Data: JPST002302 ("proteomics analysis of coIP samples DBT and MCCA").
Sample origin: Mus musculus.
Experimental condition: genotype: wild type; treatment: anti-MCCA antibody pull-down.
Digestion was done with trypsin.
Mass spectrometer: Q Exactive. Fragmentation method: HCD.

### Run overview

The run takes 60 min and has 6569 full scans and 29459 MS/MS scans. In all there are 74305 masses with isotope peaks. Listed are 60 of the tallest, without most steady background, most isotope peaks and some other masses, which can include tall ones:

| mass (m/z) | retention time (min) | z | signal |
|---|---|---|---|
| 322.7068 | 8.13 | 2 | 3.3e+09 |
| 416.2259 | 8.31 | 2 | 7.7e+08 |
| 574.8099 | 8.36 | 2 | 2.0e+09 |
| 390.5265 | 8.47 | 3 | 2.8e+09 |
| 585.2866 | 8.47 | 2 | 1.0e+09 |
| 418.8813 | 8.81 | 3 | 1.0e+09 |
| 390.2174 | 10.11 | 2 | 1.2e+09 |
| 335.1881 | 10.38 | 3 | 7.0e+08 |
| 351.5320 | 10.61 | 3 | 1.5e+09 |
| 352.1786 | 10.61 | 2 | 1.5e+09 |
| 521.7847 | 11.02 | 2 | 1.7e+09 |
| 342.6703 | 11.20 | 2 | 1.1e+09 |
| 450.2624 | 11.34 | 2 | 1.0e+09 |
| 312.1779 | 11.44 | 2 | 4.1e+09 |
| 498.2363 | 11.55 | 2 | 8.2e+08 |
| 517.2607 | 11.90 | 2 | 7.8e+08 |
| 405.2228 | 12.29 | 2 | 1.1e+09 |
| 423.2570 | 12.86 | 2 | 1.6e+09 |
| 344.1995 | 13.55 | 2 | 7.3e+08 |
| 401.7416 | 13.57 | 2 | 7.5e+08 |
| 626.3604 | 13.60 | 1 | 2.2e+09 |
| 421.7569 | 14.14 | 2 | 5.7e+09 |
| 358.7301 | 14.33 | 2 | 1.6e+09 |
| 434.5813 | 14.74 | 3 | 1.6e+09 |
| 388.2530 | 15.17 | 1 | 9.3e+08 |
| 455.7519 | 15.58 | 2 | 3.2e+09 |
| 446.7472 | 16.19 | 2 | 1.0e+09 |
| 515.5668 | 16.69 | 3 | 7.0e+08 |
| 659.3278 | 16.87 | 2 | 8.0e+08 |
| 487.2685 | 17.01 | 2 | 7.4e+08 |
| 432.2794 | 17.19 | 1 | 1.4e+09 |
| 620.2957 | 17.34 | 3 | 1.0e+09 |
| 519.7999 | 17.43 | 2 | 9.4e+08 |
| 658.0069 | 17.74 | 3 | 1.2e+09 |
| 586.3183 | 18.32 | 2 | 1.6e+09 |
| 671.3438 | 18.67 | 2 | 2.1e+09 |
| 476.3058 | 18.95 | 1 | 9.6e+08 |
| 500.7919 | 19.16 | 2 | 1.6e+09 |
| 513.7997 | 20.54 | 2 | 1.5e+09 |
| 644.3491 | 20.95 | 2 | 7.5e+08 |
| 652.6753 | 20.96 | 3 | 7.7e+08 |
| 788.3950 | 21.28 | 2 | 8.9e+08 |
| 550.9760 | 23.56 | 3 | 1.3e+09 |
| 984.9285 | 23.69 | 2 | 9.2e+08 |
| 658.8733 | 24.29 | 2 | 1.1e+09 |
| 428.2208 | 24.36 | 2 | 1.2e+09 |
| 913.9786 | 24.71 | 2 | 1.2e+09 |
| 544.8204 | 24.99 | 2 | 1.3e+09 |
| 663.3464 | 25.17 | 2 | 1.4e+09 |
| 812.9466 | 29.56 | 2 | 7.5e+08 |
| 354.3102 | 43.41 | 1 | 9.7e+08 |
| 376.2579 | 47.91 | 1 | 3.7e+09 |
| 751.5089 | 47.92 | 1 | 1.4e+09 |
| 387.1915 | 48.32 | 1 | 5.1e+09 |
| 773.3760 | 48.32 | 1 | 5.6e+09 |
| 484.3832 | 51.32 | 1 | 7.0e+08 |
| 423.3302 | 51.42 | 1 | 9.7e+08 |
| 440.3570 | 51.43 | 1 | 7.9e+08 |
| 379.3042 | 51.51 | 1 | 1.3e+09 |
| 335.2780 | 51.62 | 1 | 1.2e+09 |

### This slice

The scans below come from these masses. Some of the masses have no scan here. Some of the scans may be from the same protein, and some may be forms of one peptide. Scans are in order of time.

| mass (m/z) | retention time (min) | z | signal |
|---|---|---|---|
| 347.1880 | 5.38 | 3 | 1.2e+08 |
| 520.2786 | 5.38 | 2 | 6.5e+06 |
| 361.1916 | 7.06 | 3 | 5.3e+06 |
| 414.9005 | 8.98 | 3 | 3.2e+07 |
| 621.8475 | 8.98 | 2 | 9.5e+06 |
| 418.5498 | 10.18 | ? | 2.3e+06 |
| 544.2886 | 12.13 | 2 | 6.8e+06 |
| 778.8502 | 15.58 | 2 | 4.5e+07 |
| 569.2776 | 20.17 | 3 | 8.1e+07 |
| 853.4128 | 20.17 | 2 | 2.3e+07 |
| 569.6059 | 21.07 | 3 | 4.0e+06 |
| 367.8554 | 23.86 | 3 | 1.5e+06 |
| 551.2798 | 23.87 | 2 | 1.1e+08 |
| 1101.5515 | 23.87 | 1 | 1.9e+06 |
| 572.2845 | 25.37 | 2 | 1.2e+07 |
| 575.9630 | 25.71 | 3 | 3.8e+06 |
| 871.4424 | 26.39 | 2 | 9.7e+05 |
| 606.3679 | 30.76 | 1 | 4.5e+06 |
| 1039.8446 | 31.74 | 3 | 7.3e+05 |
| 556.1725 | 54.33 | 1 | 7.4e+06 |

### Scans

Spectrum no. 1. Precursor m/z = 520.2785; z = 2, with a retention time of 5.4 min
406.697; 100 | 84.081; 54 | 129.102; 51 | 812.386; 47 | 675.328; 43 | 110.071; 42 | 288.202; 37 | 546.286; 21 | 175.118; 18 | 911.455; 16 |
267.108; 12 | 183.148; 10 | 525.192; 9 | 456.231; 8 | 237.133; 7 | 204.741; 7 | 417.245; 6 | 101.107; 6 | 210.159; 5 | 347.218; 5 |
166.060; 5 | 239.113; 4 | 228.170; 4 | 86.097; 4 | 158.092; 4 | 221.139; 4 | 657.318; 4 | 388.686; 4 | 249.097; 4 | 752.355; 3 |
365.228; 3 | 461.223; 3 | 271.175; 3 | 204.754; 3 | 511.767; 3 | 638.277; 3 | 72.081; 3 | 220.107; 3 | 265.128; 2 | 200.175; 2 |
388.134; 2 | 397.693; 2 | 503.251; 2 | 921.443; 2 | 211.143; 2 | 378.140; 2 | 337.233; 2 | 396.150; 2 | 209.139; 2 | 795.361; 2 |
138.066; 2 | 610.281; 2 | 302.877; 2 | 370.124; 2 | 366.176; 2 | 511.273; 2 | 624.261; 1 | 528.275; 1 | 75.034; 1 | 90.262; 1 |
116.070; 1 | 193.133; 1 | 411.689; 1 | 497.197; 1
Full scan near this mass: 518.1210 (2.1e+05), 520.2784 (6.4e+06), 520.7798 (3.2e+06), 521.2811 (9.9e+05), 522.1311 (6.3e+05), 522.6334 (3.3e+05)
Annotation: 175.118 = y(1) +R | 288.202 = y(2) +I | 417.245 = y(3) +E | 546.286 = y(4) +E | 675.328 = y(5) +E | 812.386 = y(6) +H | 406.697 = y(6)++ | 911.455 = y(7) +V | 456.231 = y(7)++ | 228.170 = b(2) +KV | 365.228 = b(3) +H | 752.355 = b(6) +EEE | 158.092 = y(1)-NH3 | 271.175 = y(2)-NH3 | 528.275 = y(4)-H2O | 657.318 = y(5)-H2O | 795.361 = y(6)-NH3 | 397.693 = y(6)-H2O++ | 210.159 = b(2)-H2O | 211.143 = b(2)-NH3 | 347.218 = b(3)-H2O | 101.107 = a(1) | 200.175 = a(2) | 337.233 = a(3) | 511.273 = precursor-H2O++ | 511.767 = precursor-NH3++ | 209.139 = internal VH-CO | 237.133 = internal VH | 239.113 = internal HE-CO | 249.097 = internal HE-H2O | 267.108 = internal HE | 366.176 = internal VHE | 370.124 = internal EEE-H2O | 378.140 = internal HEE-H2O | 388.134 = internal EEE | 396.150 = internal HEE | 525.192 = internal HEEE | 72.081 = imm V | 84.081 = imm K-NH3 | 86.097 = imm L/I | 110.071 = imm H
Best candidate: KVHEEEIR [99%]
From: Desmin (Des, P31001)

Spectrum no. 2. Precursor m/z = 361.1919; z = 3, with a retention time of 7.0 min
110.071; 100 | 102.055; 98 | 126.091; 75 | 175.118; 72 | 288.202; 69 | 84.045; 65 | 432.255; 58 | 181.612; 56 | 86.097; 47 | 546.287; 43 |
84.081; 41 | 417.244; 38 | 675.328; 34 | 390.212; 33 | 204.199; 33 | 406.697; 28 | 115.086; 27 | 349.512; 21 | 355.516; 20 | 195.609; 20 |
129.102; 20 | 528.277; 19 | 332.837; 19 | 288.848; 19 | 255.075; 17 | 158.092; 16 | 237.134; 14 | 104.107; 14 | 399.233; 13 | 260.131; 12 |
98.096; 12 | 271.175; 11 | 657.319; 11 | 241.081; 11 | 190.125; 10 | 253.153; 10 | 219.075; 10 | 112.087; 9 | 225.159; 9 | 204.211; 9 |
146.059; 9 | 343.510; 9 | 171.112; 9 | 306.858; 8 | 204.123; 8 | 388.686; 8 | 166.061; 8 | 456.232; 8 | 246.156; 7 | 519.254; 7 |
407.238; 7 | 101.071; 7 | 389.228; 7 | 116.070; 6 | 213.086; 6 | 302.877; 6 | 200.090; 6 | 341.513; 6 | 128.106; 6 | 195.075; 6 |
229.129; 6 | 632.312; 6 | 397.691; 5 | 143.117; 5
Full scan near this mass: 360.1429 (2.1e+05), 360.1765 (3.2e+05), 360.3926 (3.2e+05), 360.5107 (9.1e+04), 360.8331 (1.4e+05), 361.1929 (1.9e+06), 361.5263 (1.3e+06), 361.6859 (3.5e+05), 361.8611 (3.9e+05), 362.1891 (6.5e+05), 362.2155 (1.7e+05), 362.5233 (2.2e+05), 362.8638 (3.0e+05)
Compared with scan 1, the neutral mass is about 42.01 Da heavier. Recurring here: scan 1's y(1), y(2), y(3), y(4), y(5), y(6)++ and y(7)++. Shifted by that mass: that scan's b(3) to 407.238.
Annotation: 175.118 = y(1) +R | 288.202 = y(2) +I | 417.244 = y(3) +E | 546.287 = y(4) +E | 675.328 = y(5) +E | 406.697 = y(6)++ +H | 456.232 = y(7)++ +V | 171.112 = b(1) +(ac)-K | 407.238 = b(3) +VH | 204.123 = b(3)++ | 158.092 = y(1)-NH3 | 271.175 = y(2)-NH3 | 399.233 = y(3)-H2O | 528.277 = y(4)-H2O | 657.319 = y(5)-H2O | 253.153 = b(2)-NH3 | 389.228 = b(3)-H2O | 390.212 = b(3)-NH3 | 195.609 = b(3)-NH3++ | 519.254 = b(4)-NH3 | 260.131 = b(4)-NH3++ | 143.117 = a(1) | 355.516 = precursor-NH3+++ | 237.134 = internal VH | 84.045 = imm E-H2O | 84.081 = imm K-NH3 | 86.097 = imm L/I | 102.055 = imm E | 110.071 = imm H | 112.087 = imm R-NH3
Best candidate: (ac)-KVHEEEIR [90%]
From: Desmin (Des, P31001)

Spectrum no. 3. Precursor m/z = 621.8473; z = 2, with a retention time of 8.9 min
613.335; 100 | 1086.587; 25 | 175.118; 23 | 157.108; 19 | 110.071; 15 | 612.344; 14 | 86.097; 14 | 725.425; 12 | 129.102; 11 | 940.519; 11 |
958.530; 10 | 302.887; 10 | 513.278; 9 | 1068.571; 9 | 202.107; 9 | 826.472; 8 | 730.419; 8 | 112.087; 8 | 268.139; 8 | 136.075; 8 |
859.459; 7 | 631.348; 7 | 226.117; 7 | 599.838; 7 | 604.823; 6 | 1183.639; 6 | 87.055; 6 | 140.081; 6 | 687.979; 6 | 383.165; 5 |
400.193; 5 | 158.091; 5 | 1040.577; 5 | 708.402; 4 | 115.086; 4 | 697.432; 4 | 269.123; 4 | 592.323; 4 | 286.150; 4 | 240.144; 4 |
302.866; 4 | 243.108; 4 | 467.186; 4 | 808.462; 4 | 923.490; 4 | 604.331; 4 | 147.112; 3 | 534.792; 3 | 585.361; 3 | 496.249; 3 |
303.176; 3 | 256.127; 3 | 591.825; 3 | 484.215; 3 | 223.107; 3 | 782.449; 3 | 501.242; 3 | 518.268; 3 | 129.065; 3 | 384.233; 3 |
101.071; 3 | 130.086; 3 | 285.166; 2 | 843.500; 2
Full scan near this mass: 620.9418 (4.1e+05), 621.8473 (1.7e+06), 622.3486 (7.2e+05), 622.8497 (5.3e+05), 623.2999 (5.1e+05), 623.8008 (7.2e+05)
Annotation: 175.118 = y(1) +R | 303.176 = y(2) +Q | 518.268 = y(4) +TN | 631.348 = y(5) +L | 730.419 = y(6) +V | 859.459 = y(7) +E | 958.530 = y(8) +V | 1086.587 = y(9) +Q | 285.166 = b(2) +RQ | 384.233 = b(3) +V | 513.278 = b(4) +E | 612.344 = b(5) +V | 725.425 = b(6) +L | 826.472 = b(7) +T | 940.519 = b(8) +N | 1068.571 = b(9) +Q | 534.792 = b(9)++ | 157.108 = y(1)-H2O | 158.091 = y(1)-NH3 | 286.150 = y(2)-NH3 | 400.193 = y(3)-NH3 | 501.242 = y(4)-NH3 | 268.139 = b(2)-NH3 | 496.249 = b(4)-NH3 | 708.402 = b(6)-NH3 | 808.462 = b(7)-H2O | 923.490 = b(8)-NH3 | 697.432 = a(6) | 1040.577 = a(9) | 613.335 = precursor-NH3++ | 243.108 = internal NQ | 86.097 = imm L/I | 87.055 = imm N | 101.071 = imm Q | 112.087 = imm R-NH3
Best candidate: RQVEVLTNQR [99%]
From: Desmin (Des, P31001)

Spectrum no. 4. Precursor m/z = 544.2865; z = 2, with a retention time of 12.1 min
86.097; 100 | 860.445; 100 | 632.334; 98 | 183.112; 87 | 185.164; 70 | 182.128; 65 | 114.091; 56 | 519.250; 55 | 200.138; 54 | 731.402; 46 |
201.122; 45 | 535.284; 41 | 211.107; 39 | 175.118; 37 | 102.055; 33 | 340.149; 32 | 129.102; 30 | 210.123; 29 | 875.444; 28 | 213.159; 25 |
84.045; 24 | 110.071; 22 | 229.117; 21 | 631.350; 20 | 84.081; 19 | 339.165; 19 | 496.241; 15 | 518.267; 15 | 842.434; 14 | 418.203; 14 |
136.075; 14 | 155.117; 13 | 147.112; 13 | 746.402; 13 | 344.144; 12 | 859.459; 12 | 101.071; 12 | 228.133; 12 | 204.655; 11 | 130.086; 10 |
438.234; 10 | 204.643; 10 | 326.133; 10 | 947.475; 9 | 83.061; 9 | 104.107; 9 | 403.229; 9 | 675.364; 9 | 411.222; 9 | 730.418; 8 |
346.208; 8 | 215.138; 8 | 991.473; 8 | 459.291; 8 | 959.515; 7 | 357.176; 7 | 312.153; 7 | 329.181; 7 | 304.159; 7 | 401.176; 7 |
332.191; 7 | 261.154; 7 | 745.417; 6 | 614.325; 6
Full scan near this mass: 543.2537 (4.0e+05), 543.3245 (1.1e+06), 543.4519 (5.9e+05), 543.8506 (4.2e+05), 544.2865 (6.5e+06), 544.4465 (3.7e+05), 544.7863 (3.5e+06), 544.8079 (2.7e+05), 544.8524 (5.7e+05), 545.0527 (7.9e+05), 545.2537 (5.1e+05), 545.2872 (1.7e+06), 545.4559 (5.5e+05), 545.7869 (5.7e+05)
Annotation: 175.118 = y(1) +R | 304.159 = y(2) +Q(deam) | 418.203 = y(3) +N | 519.250 = y(4) +T | 632.334 = y(5) +L | 731.402 = y(6) +V | 860.445 = y(7) +E | 959.515 = y(8) +V | 228.133 = b(2) +QV | 357.176 = b(3) +E | 401.176 = y(3)-NH3 | 614.325 = y(5)-H2O | 842.434 = y(7)-H2O | 210.123 = b(2)-H2O | 211.107 = b(2)-NH3 | 339.165 = b(3)-H2O | 340.149 = b(3)-NH3 | 438.234 = b(4)-H2O | 101.071 = a(1) | 200.138 = a(2) | 329.181 = a(3) | 535.284 = precursor-H2O++ | 185.164 = internal VL-CO | 201.122 = internal VE-CO | 213.159 = internal VL | 215.138 = internal LT | 229.117 = internal VE | 84.045 = imm E-H2O | 86.097 = imm L/I | 102.055 = imm E
Best candidate: QVEVLTNQ(deam)R [90%]
From: Desmin (Des, P31001)

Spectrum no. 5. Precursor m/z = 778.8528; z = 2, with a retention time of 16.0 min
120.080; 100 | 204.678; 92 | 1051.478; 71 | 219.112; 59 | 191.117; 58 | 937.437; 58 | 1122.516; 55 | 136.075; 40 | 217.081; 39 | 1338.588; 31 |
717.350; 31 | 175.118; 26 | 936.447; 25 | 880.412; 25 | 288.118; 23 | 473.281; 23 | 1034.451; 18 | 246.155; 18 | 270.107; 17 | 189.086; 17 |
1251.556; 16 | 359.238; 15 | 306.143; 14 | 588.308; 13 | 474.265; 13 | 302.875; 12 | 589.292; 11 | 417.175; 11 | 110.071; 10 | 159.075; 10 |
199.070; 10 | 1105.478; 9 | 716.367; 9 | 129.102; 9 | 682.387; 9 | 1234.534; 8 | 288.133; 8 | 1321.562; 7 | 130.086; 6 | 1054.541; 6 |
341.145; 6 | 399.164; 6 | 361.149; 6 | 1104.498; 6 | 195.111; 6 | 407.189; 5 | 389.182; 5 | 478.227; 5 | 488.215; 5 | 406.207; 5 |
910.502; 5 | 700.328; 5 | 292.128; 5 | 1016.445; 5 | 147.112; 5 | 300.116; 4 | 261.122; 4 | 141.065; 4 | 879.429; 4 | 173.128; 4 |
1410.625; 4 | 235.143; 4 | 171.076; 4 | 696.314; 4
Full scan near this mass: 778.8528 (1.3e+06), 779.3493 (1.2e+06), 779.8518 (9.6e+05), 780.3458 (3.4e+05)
Annotation: 175.118 = y(1) +R | 246.155 = y(2) +A | 359.238 = y(3) +I | 474.265 = y(4) +N(deam) | 589.292 = y(5) +D | 717.350 = y(6) +Q | 880.412 = y(7) +Y | 937.437 = y(8) +G | 1051.478 = y(9) +N | 1122.516 = y(10) +A | 1251.556 = y(11) +E | 1338.588 = y(12) +S | 219.112 = b(2) +FA | 306.143 = b(3) +S | 700.328 = y(6)-NH3 | 1034.451 = y(9)-NH3 | 1104.498 = y(10)-H2O | 1105.478 = y(10)-NH3 | 1234.534 = y(11)-NH3 | 1321.562 = y(12)-NH3 | 696.314 = y(13)-H2O++ | 288.133 = b(3)-H2O | 417.175 = b(4)-H2O | 488.215 = b(5)-H2O | 191.117 = a(2) | 141.065 = internal AS-H2O | 159.075 = internal AS | 189.086 = internal SE-CO | 199.070 = internal SE-H2O | 217.081 = internal SE | 270.107 = internal ASE-H2O | 288.118 = internal ASE | 292.128 = internal YQ | 120.080 = imm F | 136.075 = imm Y
Best candidate: FASEANGYQDN(deam)IAR [75%] / FASEANGYQ(deam)DNIAR [25%]
The fragments leave the site open.
From: Desmin (Des, P31001)

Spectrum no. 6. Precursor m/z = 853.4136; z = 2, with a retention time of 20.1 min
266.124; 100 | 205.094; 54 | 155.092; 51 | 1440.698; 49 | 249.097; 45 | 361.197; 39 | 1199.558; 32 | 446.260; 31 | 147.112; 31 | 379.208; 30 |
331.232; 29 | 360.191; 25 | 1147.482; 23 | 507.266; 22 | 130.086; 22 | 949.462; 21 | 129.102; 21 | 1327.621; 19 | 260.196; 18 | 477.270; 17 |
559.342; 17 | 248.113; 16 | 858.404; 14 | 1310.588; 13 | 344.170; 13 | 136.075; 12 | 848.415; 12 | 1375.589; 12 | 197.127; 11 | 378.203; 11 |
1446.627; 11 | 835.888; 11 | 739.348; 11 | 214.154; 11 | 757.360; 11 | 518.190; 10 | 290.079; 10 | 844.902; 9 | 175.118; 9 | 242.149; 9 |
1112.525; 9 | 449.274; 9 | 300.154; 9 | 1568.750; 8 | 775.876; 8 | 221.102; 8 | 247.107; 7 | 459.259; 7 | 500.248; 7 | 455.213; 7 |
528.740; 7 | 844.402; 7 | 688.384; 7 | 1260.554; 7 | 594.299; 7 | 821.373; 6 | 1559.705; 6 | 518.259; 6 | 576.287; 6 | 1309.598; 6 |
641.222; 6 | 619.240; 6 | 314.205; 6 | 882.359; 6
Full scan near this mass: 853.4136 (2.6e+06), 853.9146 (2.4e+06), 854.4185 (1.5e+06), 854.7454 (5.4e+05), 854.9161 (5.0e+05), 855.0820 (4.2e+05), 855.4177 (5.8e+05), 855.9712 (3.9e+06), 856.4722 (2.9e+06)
Annotation: 147.112 = y(1) +K | 260.196 = y(2) +L | 331.232 = y(3) +A | 446.260 = y(4) +D | 559.342 = y(5) +I | 688.384 = y(6) +E | 848.415 = y(7) +C(cam) | 949.462 = y(8) +T | 1112.525 = y(9) +Y | 1199.558 = y(10) +S | 1327.621 = y(11) +Q | 1440.698 = y(12) +I | 1568.750 = y(13) +Q | 266.124 = b(2) +HQ | 379.208 = b(3) +I | 507.266 = b(4) +Q | 594.299 = b(5) +S | 757.360 = b(6) +Y | 858.404 = b(7) +T | 1147.482 = b(9) +C(cam)E | 1260.554 = b(10) +I | 1375.589 = b(11) +D | 1446.627 = b(12) +A | 1559.705 = b(13) +L | 129.102 = y(1)-H2O | 130.086 = y(1)-NH3 | 314.205 = y(3)-NH3 | 1309.598 = y(11)-H2O | 1310.588 = y(11)-NH3 | 775.876 = y(13)-H2O++ | 248.113 = b(2)-H2O | 249.097 = b(2)-NH3 | 361.197 = b(3)-H2O | 576.287 = b(5)-H2O | 739.348 = b(6)-H2O | 844.402 = precursor-H2O++ | 844.902 = precursor-NH3++ | 214.154 = internal QI-CO | 242.149 = internal QI | 290.079 = internal C(cam)E | 300.154 = internal IDA | 518.190 = internal C(cam)EID | 136.075 = imm Y
Best candidate: HQIQSYTC(cam)EIDALK [99%]
From: Desmin (Des, P31001)

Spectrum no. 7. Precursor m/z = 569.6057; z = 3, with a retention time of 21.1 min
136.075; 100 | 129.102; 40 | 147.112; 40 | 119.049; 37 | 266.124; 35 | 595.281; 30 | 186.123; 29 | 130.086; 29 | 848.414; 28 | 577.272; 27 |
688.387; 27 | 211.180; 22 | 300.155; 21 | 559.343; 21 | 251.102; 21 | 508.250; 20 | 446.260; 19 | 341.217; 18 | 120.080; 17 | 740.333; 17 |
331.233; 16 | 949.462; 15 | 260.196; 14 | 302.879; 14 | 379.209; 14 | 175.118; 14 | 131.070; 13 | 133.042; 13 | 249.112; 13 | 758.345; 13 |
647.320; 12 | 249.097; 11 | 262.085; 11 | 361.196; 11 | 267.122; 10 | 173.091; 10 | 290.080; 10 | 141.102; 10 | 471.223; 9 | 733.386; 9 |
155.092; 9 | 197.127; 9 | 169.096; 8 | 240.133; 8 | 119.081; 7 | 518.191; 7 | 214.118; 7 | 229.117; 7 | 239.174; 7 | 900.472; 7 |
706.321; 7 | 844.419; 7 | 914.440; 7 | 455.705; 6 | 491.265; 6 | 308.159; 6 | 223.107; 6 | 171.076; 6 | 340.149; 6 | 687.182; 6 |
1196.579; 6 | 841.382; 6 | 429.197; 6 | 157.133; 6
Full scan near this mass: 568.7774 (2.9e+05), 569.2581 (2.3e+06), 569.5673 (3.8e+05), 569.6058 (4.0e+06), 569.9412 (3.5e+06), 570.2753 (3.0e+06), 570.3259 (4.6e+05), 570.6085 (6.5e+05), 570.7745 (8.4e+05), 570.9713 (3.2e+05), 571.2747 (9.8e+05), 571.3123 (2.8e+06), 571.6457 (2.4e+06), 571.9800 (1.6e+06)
Against scan 6, this peptide measures about 0.98 Da heavier. The peaks in common include scan 6's y(1), y(2), y(3), y(4), y(5), y(6), y(7) and y(8). Shifted by that mass: that scan's b(4) to 508.250, b(5) to 595.281, b(6) to 758.345.
Annotation: 147.112 = y(1) +K | 260.196 = y(2) +L | 331.233 = y(3) +A | 446.260 = y(4) +D | 559.343 = y(5) +I | 688.387 = y(6) +E | 848.414 = y(7) +C(cam) | 949.462 = y(8) +T | 266.124 = b(2) +HQ | 379.209 = b(3) +I | 508.250 = b(4) +Q(deam) | 595.281 = b(5) +S | 758.345 = b(6) +Y | 129.102 = y(1)-H2O | 130.086 = y(1)-NH3 | 249.097 = b(2)-NH3 | 361.196 = b(3)-H2O | 577.272 = b(5)-H2O | 740.333 = b(6)-H2O | 841.382 = b(7)-H2O | 223.107 = internal SY-CO | 229.117 = internal ID | 251.102 = internal SY | 262.085 = internal TC(cam) | 290.080 = internal C(cam)E | 300.155 = internal IDA | 429.197 = internal EIDA | 518.191 = internal C(cam)EID | 133.042 = imm C(cam) | 136.075 = imm Y
Best candidate: HQIQ(deam)SYTC(cam)EIDALK [99%]
From: Desmin (Des, P31001)

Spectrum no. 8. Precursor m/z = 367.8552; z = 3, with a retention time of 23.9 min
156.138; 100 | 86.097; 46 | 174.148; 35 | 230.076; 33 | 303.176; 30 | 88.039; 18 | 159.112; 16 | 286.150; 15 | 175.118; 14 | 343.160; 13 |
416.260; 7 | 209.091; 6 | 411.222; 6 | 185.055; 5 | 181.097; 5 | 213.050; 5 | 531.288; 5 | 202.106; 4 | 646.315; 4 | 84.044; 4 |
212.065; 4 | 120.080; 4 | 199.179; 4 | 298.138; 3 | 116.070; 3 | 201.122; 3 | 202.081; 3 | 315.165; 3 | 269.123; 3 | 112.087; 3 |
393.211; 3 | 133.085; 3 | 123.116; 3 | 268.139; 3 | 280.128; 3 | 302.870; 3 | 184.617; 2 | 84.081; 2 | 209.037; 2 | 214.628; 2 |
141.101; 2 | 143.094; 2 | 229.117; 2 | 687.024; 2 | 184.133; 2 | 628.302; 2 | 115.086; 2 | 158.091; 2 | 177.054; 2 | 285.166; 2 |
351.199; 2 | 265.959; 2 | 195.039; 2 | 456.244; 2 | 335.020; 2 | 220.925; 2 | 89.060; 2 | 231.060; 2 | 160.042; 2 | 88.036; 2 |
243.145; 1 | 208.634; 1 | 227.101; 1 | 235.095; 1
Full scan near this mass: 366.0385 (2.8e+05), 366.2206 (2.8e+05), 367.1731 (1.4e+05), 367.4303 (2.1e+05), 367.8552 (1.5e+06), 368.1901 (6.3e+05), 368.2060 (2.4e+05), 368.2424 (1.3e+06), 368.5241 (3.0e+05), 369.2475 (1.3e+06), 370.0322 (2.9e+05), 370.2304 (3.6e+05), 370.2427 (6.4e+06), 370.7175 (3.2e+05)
Annotation: 175.118 = y(1) +R | 303.176 = y(2) +Q | 416.260 = y(3) +L | 208.634 = y(3)++ | 531.288 = y(4) +D | 646.315 = y(5) +D | 230.076 = b(2) +DN | 343.160 = b(3) +L | 456.244 = b(4) +I | 158.091 = y(1)-NH3 | 285.166 = y(2)-H2O | 286.150 = y(2)-NH3 | 628.302 = y(5)-H2O | 212.065 = b(2)-H2O | 213.050 = b(2)-NH3 | 88.039 = a(1) | 202.081 = a(2) | 315.165 = a(3) | 201.122 = internal ID-CO | 229.117 = internal ID | 231.060 = internal DD | 84.044 = imm Q-NH3 | 86.097 = imm L/I | 112.087 = imm R-NH3
Best candidate: DNLIDDLQR [99%]
From: Desmin (Des, P31001)

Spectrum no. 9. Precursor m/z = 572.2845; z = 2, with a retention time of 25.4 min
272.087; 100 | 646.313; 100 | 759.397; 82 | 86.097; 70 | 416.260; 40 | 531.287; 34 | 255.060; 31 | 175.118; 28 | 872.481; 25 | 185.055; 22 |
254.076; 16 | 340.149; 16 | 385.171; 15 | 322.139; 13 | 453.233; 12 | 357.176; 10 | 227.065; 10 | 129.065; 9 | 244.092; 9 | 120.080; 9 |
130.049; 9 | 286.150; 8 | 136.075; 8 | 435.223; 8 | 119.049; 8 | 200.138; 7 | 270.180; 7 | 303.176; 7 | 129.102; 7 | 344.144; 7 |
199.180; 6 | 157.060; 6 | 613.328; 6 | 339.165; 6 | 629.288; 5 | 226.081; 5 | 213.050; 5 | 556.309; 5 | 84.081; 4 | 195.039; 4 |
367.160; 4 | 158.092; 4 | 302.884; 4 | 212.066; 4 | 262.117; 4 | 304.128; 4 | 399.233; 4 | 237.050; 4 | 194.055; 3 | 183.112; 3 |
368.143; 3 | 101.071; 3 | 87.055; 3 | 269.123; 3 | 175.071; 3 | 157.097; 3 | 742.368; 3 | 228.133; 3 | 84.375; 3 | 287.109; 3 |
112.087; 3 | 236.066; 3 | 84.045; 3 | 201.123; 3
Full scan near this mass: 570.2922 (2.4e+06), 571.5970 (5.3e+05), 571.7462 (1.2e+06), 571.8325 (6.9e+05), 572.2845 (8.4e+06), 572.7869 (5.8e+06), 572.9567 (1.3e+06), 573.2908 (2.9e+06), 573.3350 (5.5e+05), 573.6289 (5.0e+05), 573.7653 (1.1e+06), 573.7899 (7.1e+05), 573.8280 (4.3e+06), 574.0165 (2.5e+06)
Against scan 8, the neutral mass is about 42.01 Da heavier. Recurring here: scan 8's y(1), y(2), y(3), y(4) and y(5). Shifted by that mass: scan 8's b(2) to 272.087, b(3) to 385.171.
Annotation: 175.118 = y(1) +R | 303.176 = y(2) +Q | 416.260 = y(3) +L | 531.287 = y(4) +D | 646.313 = y(5) +D | 759.397 = y(6) +I | 872.481 = y(7) +L | 272.087 = b(2) +(ac)-DN | 385.171 = b(3) +L | 158.092 = y(1)-NH3 | 286.150 = y(2)-NH3 | 399.233 = y(3)-NH3 | 629.288 = y(5)-NH3 | 742.368 = y(6)-NH3 | 254.076 = b(2)-H2O | 255.060 = b(2)-NH3 | 367.160 = b(3)-H2O | 368.143 = b(3)-NH3 | 130.049 = a(1) | 244.092 = a(2) | 357.176 = a(3) | 200.138 = internal NL-CO | 228.133 = internal NL | 344.144 = internal IDD | 84.045 = imm Q-NH3 | 86.097 = imm L/I | 87.055 = imm N | 101.071 = imm Q | 112.087 = imm R-NH3
Best candidate: (ac)-DNLIDDLQR [55%] / another sequence or form [45%]
From: Desmin (Des, P31001), if the peptide is right

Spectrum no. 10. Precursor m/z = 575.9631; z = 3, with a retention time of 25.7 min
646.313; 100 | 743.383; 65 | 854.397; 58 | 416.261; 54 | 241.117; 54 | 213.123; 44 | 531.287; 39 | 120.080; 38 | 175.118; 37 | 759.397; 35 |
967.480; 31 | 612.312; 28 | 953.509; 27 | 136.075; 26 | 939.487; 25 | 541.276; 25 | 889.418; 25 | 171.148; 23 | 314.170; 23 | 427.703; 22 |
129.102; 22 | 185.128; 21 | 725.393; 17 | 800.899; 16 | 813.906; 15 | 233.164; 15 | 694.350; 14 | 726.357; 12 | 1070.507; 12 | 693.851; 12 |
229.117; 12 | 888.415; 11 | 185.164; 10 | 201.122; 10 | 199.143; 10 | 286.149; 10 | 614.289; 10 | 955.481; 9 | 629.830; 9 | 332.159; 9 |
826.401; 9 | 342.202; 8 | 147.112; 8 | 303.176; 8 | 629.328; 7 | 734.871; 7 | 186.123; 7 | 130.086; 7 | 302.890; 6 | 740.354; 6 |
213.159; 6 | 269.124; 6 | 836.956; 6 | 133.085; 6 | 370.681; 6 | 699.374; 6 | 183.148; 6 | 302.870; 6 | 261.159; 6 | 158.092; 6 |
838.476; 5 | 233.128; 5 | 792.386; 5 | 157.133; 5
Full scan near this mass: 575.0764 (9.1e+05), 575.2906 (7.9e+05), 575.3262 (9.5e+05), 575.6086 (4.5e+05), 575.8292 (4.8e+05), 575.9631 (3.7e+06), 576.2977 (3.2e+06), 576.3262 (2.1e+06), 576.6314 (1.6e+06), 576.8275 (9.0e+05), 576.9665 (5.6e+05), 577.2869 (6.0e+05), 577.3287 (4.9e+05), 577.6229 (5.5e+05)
Relative to scan 8, this peptide measures about 624.32 Da heavier. Shared peaks include that scan's y(1), y(2), y(3), y(4) and y(5). Moved by the same mass: that scan's b(2) to 854.397 (b(7) here), b(3) to 967.480 (b(8) here).
Annotation: 175.118 = y(1) +R | 303.176 = y(2) +Q | 416.261 = y(3) +L | 531.287 = y(4) +D | 646.313 = y(5) +D | 759.397 = y(6) +I | 629.328 = y(10)++ | 693.851 = y(11)++ +E | 743.383 = y(12)++ +V | 800.899 = y(13)++ +D | 241.117 = b(2) +(+26)-VD | 740.354 = b(6) | 370.681 = b(6)++ | 854.397 = b(7) +N | 427.703 = b(7)++ | 967.480 = b(8) +L | 158.092 = y(1)-NH3 | 286.149 = y(2)-NH3 | 734.871 = y(12)-NH3++ | 792.386 = y(13)-NH3++ | 213.123 = a(2) | 826.401 = a(7) | 939.487 = a(8) | 201.122 = internal VE-CO | 229.117 = internal VE | 342.202 = internal LID | 629.830 = y(10)++ 13C | 694.350 = y(11)++ 13C
Best candidate: (+26)-VDVERDNLIDDLQR [80%] / another sequence or form [20%]
From: Desmin (Des, P31001), if the peptide is right

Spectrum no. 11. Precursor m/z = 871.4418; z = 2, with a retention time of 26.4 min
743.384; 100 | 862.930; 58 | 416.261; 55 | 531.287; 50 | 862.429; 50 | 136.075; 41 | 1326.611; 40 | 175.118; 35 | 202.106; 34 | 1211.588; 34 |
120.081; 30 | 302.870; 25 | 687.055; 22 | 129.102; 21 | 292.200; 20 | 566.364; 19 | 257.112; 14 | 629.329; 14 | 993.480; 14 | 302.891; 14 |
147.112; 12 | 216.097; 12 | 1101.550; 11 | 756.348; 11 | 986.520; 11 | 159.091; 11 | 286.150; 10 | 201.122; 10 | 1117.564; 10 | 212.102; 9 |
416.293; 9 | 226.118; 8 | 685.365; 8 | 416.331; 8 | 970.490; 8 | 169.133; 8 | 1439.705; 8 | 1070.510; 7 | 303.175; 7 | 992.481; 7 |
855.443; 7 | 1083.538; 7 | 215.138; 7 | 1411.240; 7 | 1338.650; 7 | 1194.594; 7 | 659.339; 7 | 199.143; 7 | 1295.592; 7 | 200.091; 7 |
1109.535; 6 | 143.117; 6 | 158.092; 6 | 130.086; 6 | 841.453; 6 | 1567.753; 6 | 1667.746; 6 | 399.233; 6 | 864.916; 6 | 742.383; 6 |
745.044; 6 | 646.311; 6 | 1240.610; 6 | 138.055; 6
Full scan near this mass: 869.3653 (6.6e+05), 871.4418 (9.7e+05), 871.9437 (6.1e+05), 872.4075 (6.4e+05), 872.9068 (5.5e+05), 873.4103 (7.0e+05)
Compared with scan 8, the neutral mass is about 640.33 Da heavier. Shared peaks include scan 8's y(1), y(2), y(3), y(4) and y(5).
Annotation: 175.118 = y(1) +R | 303.175 = y(2) +Q | 416.261 = y(3) +L | 531.287 = y(4) +D | 646.311 = y(5) +D | 986.520 = y(8) +NLI | 1101.550 = y(9) +D | 629.329 = y(10)++ +R | 743.384 = y(12)++ +VE | 257.112 = b(2) +(ac)-VD | 756.348 = b(6) | 1211.588 = b(10) | 1326.611 = b(11) +D | 1439.705 = b(12) +L | 1567.753 = b(13) +Q | 158.092 = y(1)-NH3 | 286.150 = y(2)-NH3 | 399.233 = y(3)-NH3 | 1083.538 = y(9)-H2O | 862.429 = precursor-H2O++ | 862.930 = precursor-NH3++
Best candidate: (ac)-VDVERDNLIDDLQR [70%] / another sequence or form [30%]
From: Desmin (Des, P31001), if the peptide is right

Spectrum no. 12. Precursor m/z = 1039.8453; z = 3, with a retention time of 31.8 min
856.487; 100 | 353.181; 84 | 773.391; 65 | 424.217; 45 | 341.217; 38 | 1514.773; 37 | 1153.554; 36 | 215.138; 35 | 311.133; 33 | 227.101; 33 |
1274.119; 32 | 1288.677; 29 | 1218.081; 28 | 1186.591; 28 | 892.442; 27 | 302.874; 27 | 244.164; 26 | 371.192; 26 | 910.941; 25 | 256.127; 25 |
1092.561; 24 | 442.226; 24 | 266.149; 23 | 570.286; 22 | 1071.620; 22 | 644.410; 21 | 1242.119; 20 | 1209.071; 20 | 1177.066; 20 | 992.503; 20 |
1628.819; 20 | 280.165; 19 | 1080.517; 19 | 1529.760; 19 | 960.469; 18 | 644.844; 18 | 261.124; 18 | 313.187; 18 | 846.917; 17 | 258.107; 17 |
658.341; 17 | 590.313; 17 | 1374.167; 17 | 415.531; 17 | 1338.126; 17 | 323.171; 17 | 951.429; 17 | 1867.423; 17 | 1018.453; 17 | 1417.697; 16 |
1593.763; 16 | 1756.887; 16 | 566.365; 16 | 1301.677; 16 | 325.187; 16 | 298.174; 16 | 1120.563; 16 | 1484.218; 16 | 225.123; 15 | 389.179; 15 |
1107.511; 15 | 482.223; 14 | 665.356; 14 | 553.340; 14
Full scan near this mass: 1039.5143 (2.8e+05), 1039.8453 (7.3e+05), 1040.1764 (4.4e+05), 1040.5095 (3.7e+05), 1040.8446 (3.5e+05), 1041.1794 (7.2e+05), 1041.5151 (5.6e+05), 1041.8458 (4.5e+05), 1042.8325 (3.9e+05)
Annotation: 644.410 = y(6) | 856.487 = y(8) +PD | 1071.620 = y(10) +SK | 1593.763 = y(14) | 846.917 = y(15)++ +V | 910.941 = y(16)++ +Q | 960.469 = y(17)++ +V | 1153.554 = y(20)++ +EQ(deam)Q | 1274.119 = y(22)++ +LQ | 371.192 = b(3) +ELQ | 442.226 = b(4) +A | 570.286 = b(5) +Q | 1529.760 = y(14)-CH4SO | 1628.819 = y(15)-CH4SO | 1756.887 = y(16)-CH4SO | 1080.517 = y(19)-NH3++ | 1209.071 = y(21)-NH3++ | 1242.119 = y(22)-CH4SO++ | 225.123 = b(2)-H2O | 353.181 = b(3)-H2O | 424.217 = b(4)-H2O | 665.356 = b(6)-H2O | 215.138 = a(2) | 313.187 = internal LQA
Best candidate: ELQAQLQEQ(deam)QVQVEM(ox)DMSKPDLTAALR selected as M+1 [80%] / another sequence or form [20%]
From: Desmin (Des, P31001), if the peptide is right

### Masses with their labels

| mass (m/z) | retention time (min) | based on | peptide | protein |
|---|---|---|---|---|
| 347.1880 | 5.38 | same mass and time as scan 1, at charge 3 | KVHEEEIR | Des |
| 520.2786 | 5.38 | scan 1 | KVHEEEIR | Des |
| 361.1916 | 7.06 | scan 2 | (ac)-KVHEEEIR | Des |
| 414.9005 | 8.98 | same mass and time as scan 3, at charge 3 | RQVEVLTNQR | Des |
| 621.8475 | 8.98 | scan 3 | RQVEVLTNQR | Des |
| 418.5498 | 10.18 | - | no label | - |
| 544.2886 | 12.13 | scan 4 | QVEVLTNQ(deam)R | Des |
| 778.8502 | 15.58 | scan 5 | FASEANGYQDN(deam)IAR (site uncertain) | Des |
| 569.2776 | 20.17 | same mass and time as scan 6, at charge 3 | HQIQSYTC(cam)EIDALK | Des |
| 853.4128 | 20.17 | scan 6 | HQIQSYTC(cam)EIDALK | Des |
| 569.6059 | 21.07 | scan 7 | HQIQ(deam)SYTC(cam)EIDALK | Des |
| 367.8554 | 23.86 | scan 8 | DNLIDDLQR | Des |
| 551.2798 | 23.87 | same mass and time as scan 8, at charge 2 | DNLIDDLQR | Des |
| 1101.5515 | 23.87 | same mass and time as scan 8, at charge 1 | DNLIDDLQR | Des |
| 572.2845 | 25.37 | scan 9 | (ac)-DNLIDDLQR (uncertain) | Des, if the peptide is right |
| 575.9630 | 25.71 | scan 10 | (+26)-VDVERDNLIDDLQR (uncertain) | Des, if the peptide is right |
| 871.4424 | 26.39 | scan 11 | (ac)-VDVERDNLIDDLQR (uncertain) | Des, if the peptide is right |
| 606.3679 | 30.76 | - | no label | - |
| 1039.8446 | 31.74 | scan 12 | ELQAQLQEQ(deam)QVQVEM(ox)DMSKPDLTAALR selected as M+1 (uncertain) | Des, if the peptide is right |
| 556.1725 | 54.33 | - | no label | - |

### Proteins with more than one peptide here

- Scans 1, 2, 3, 4, 5, 6, 7 and 8: 6 peptides of Desmin (Des, P31001). These scans cover residues 163-172, 180-188, 240-247, 325-338 and 355-368 of its 469 residues. Scans 9, 10, 11 and 12 may belong here too.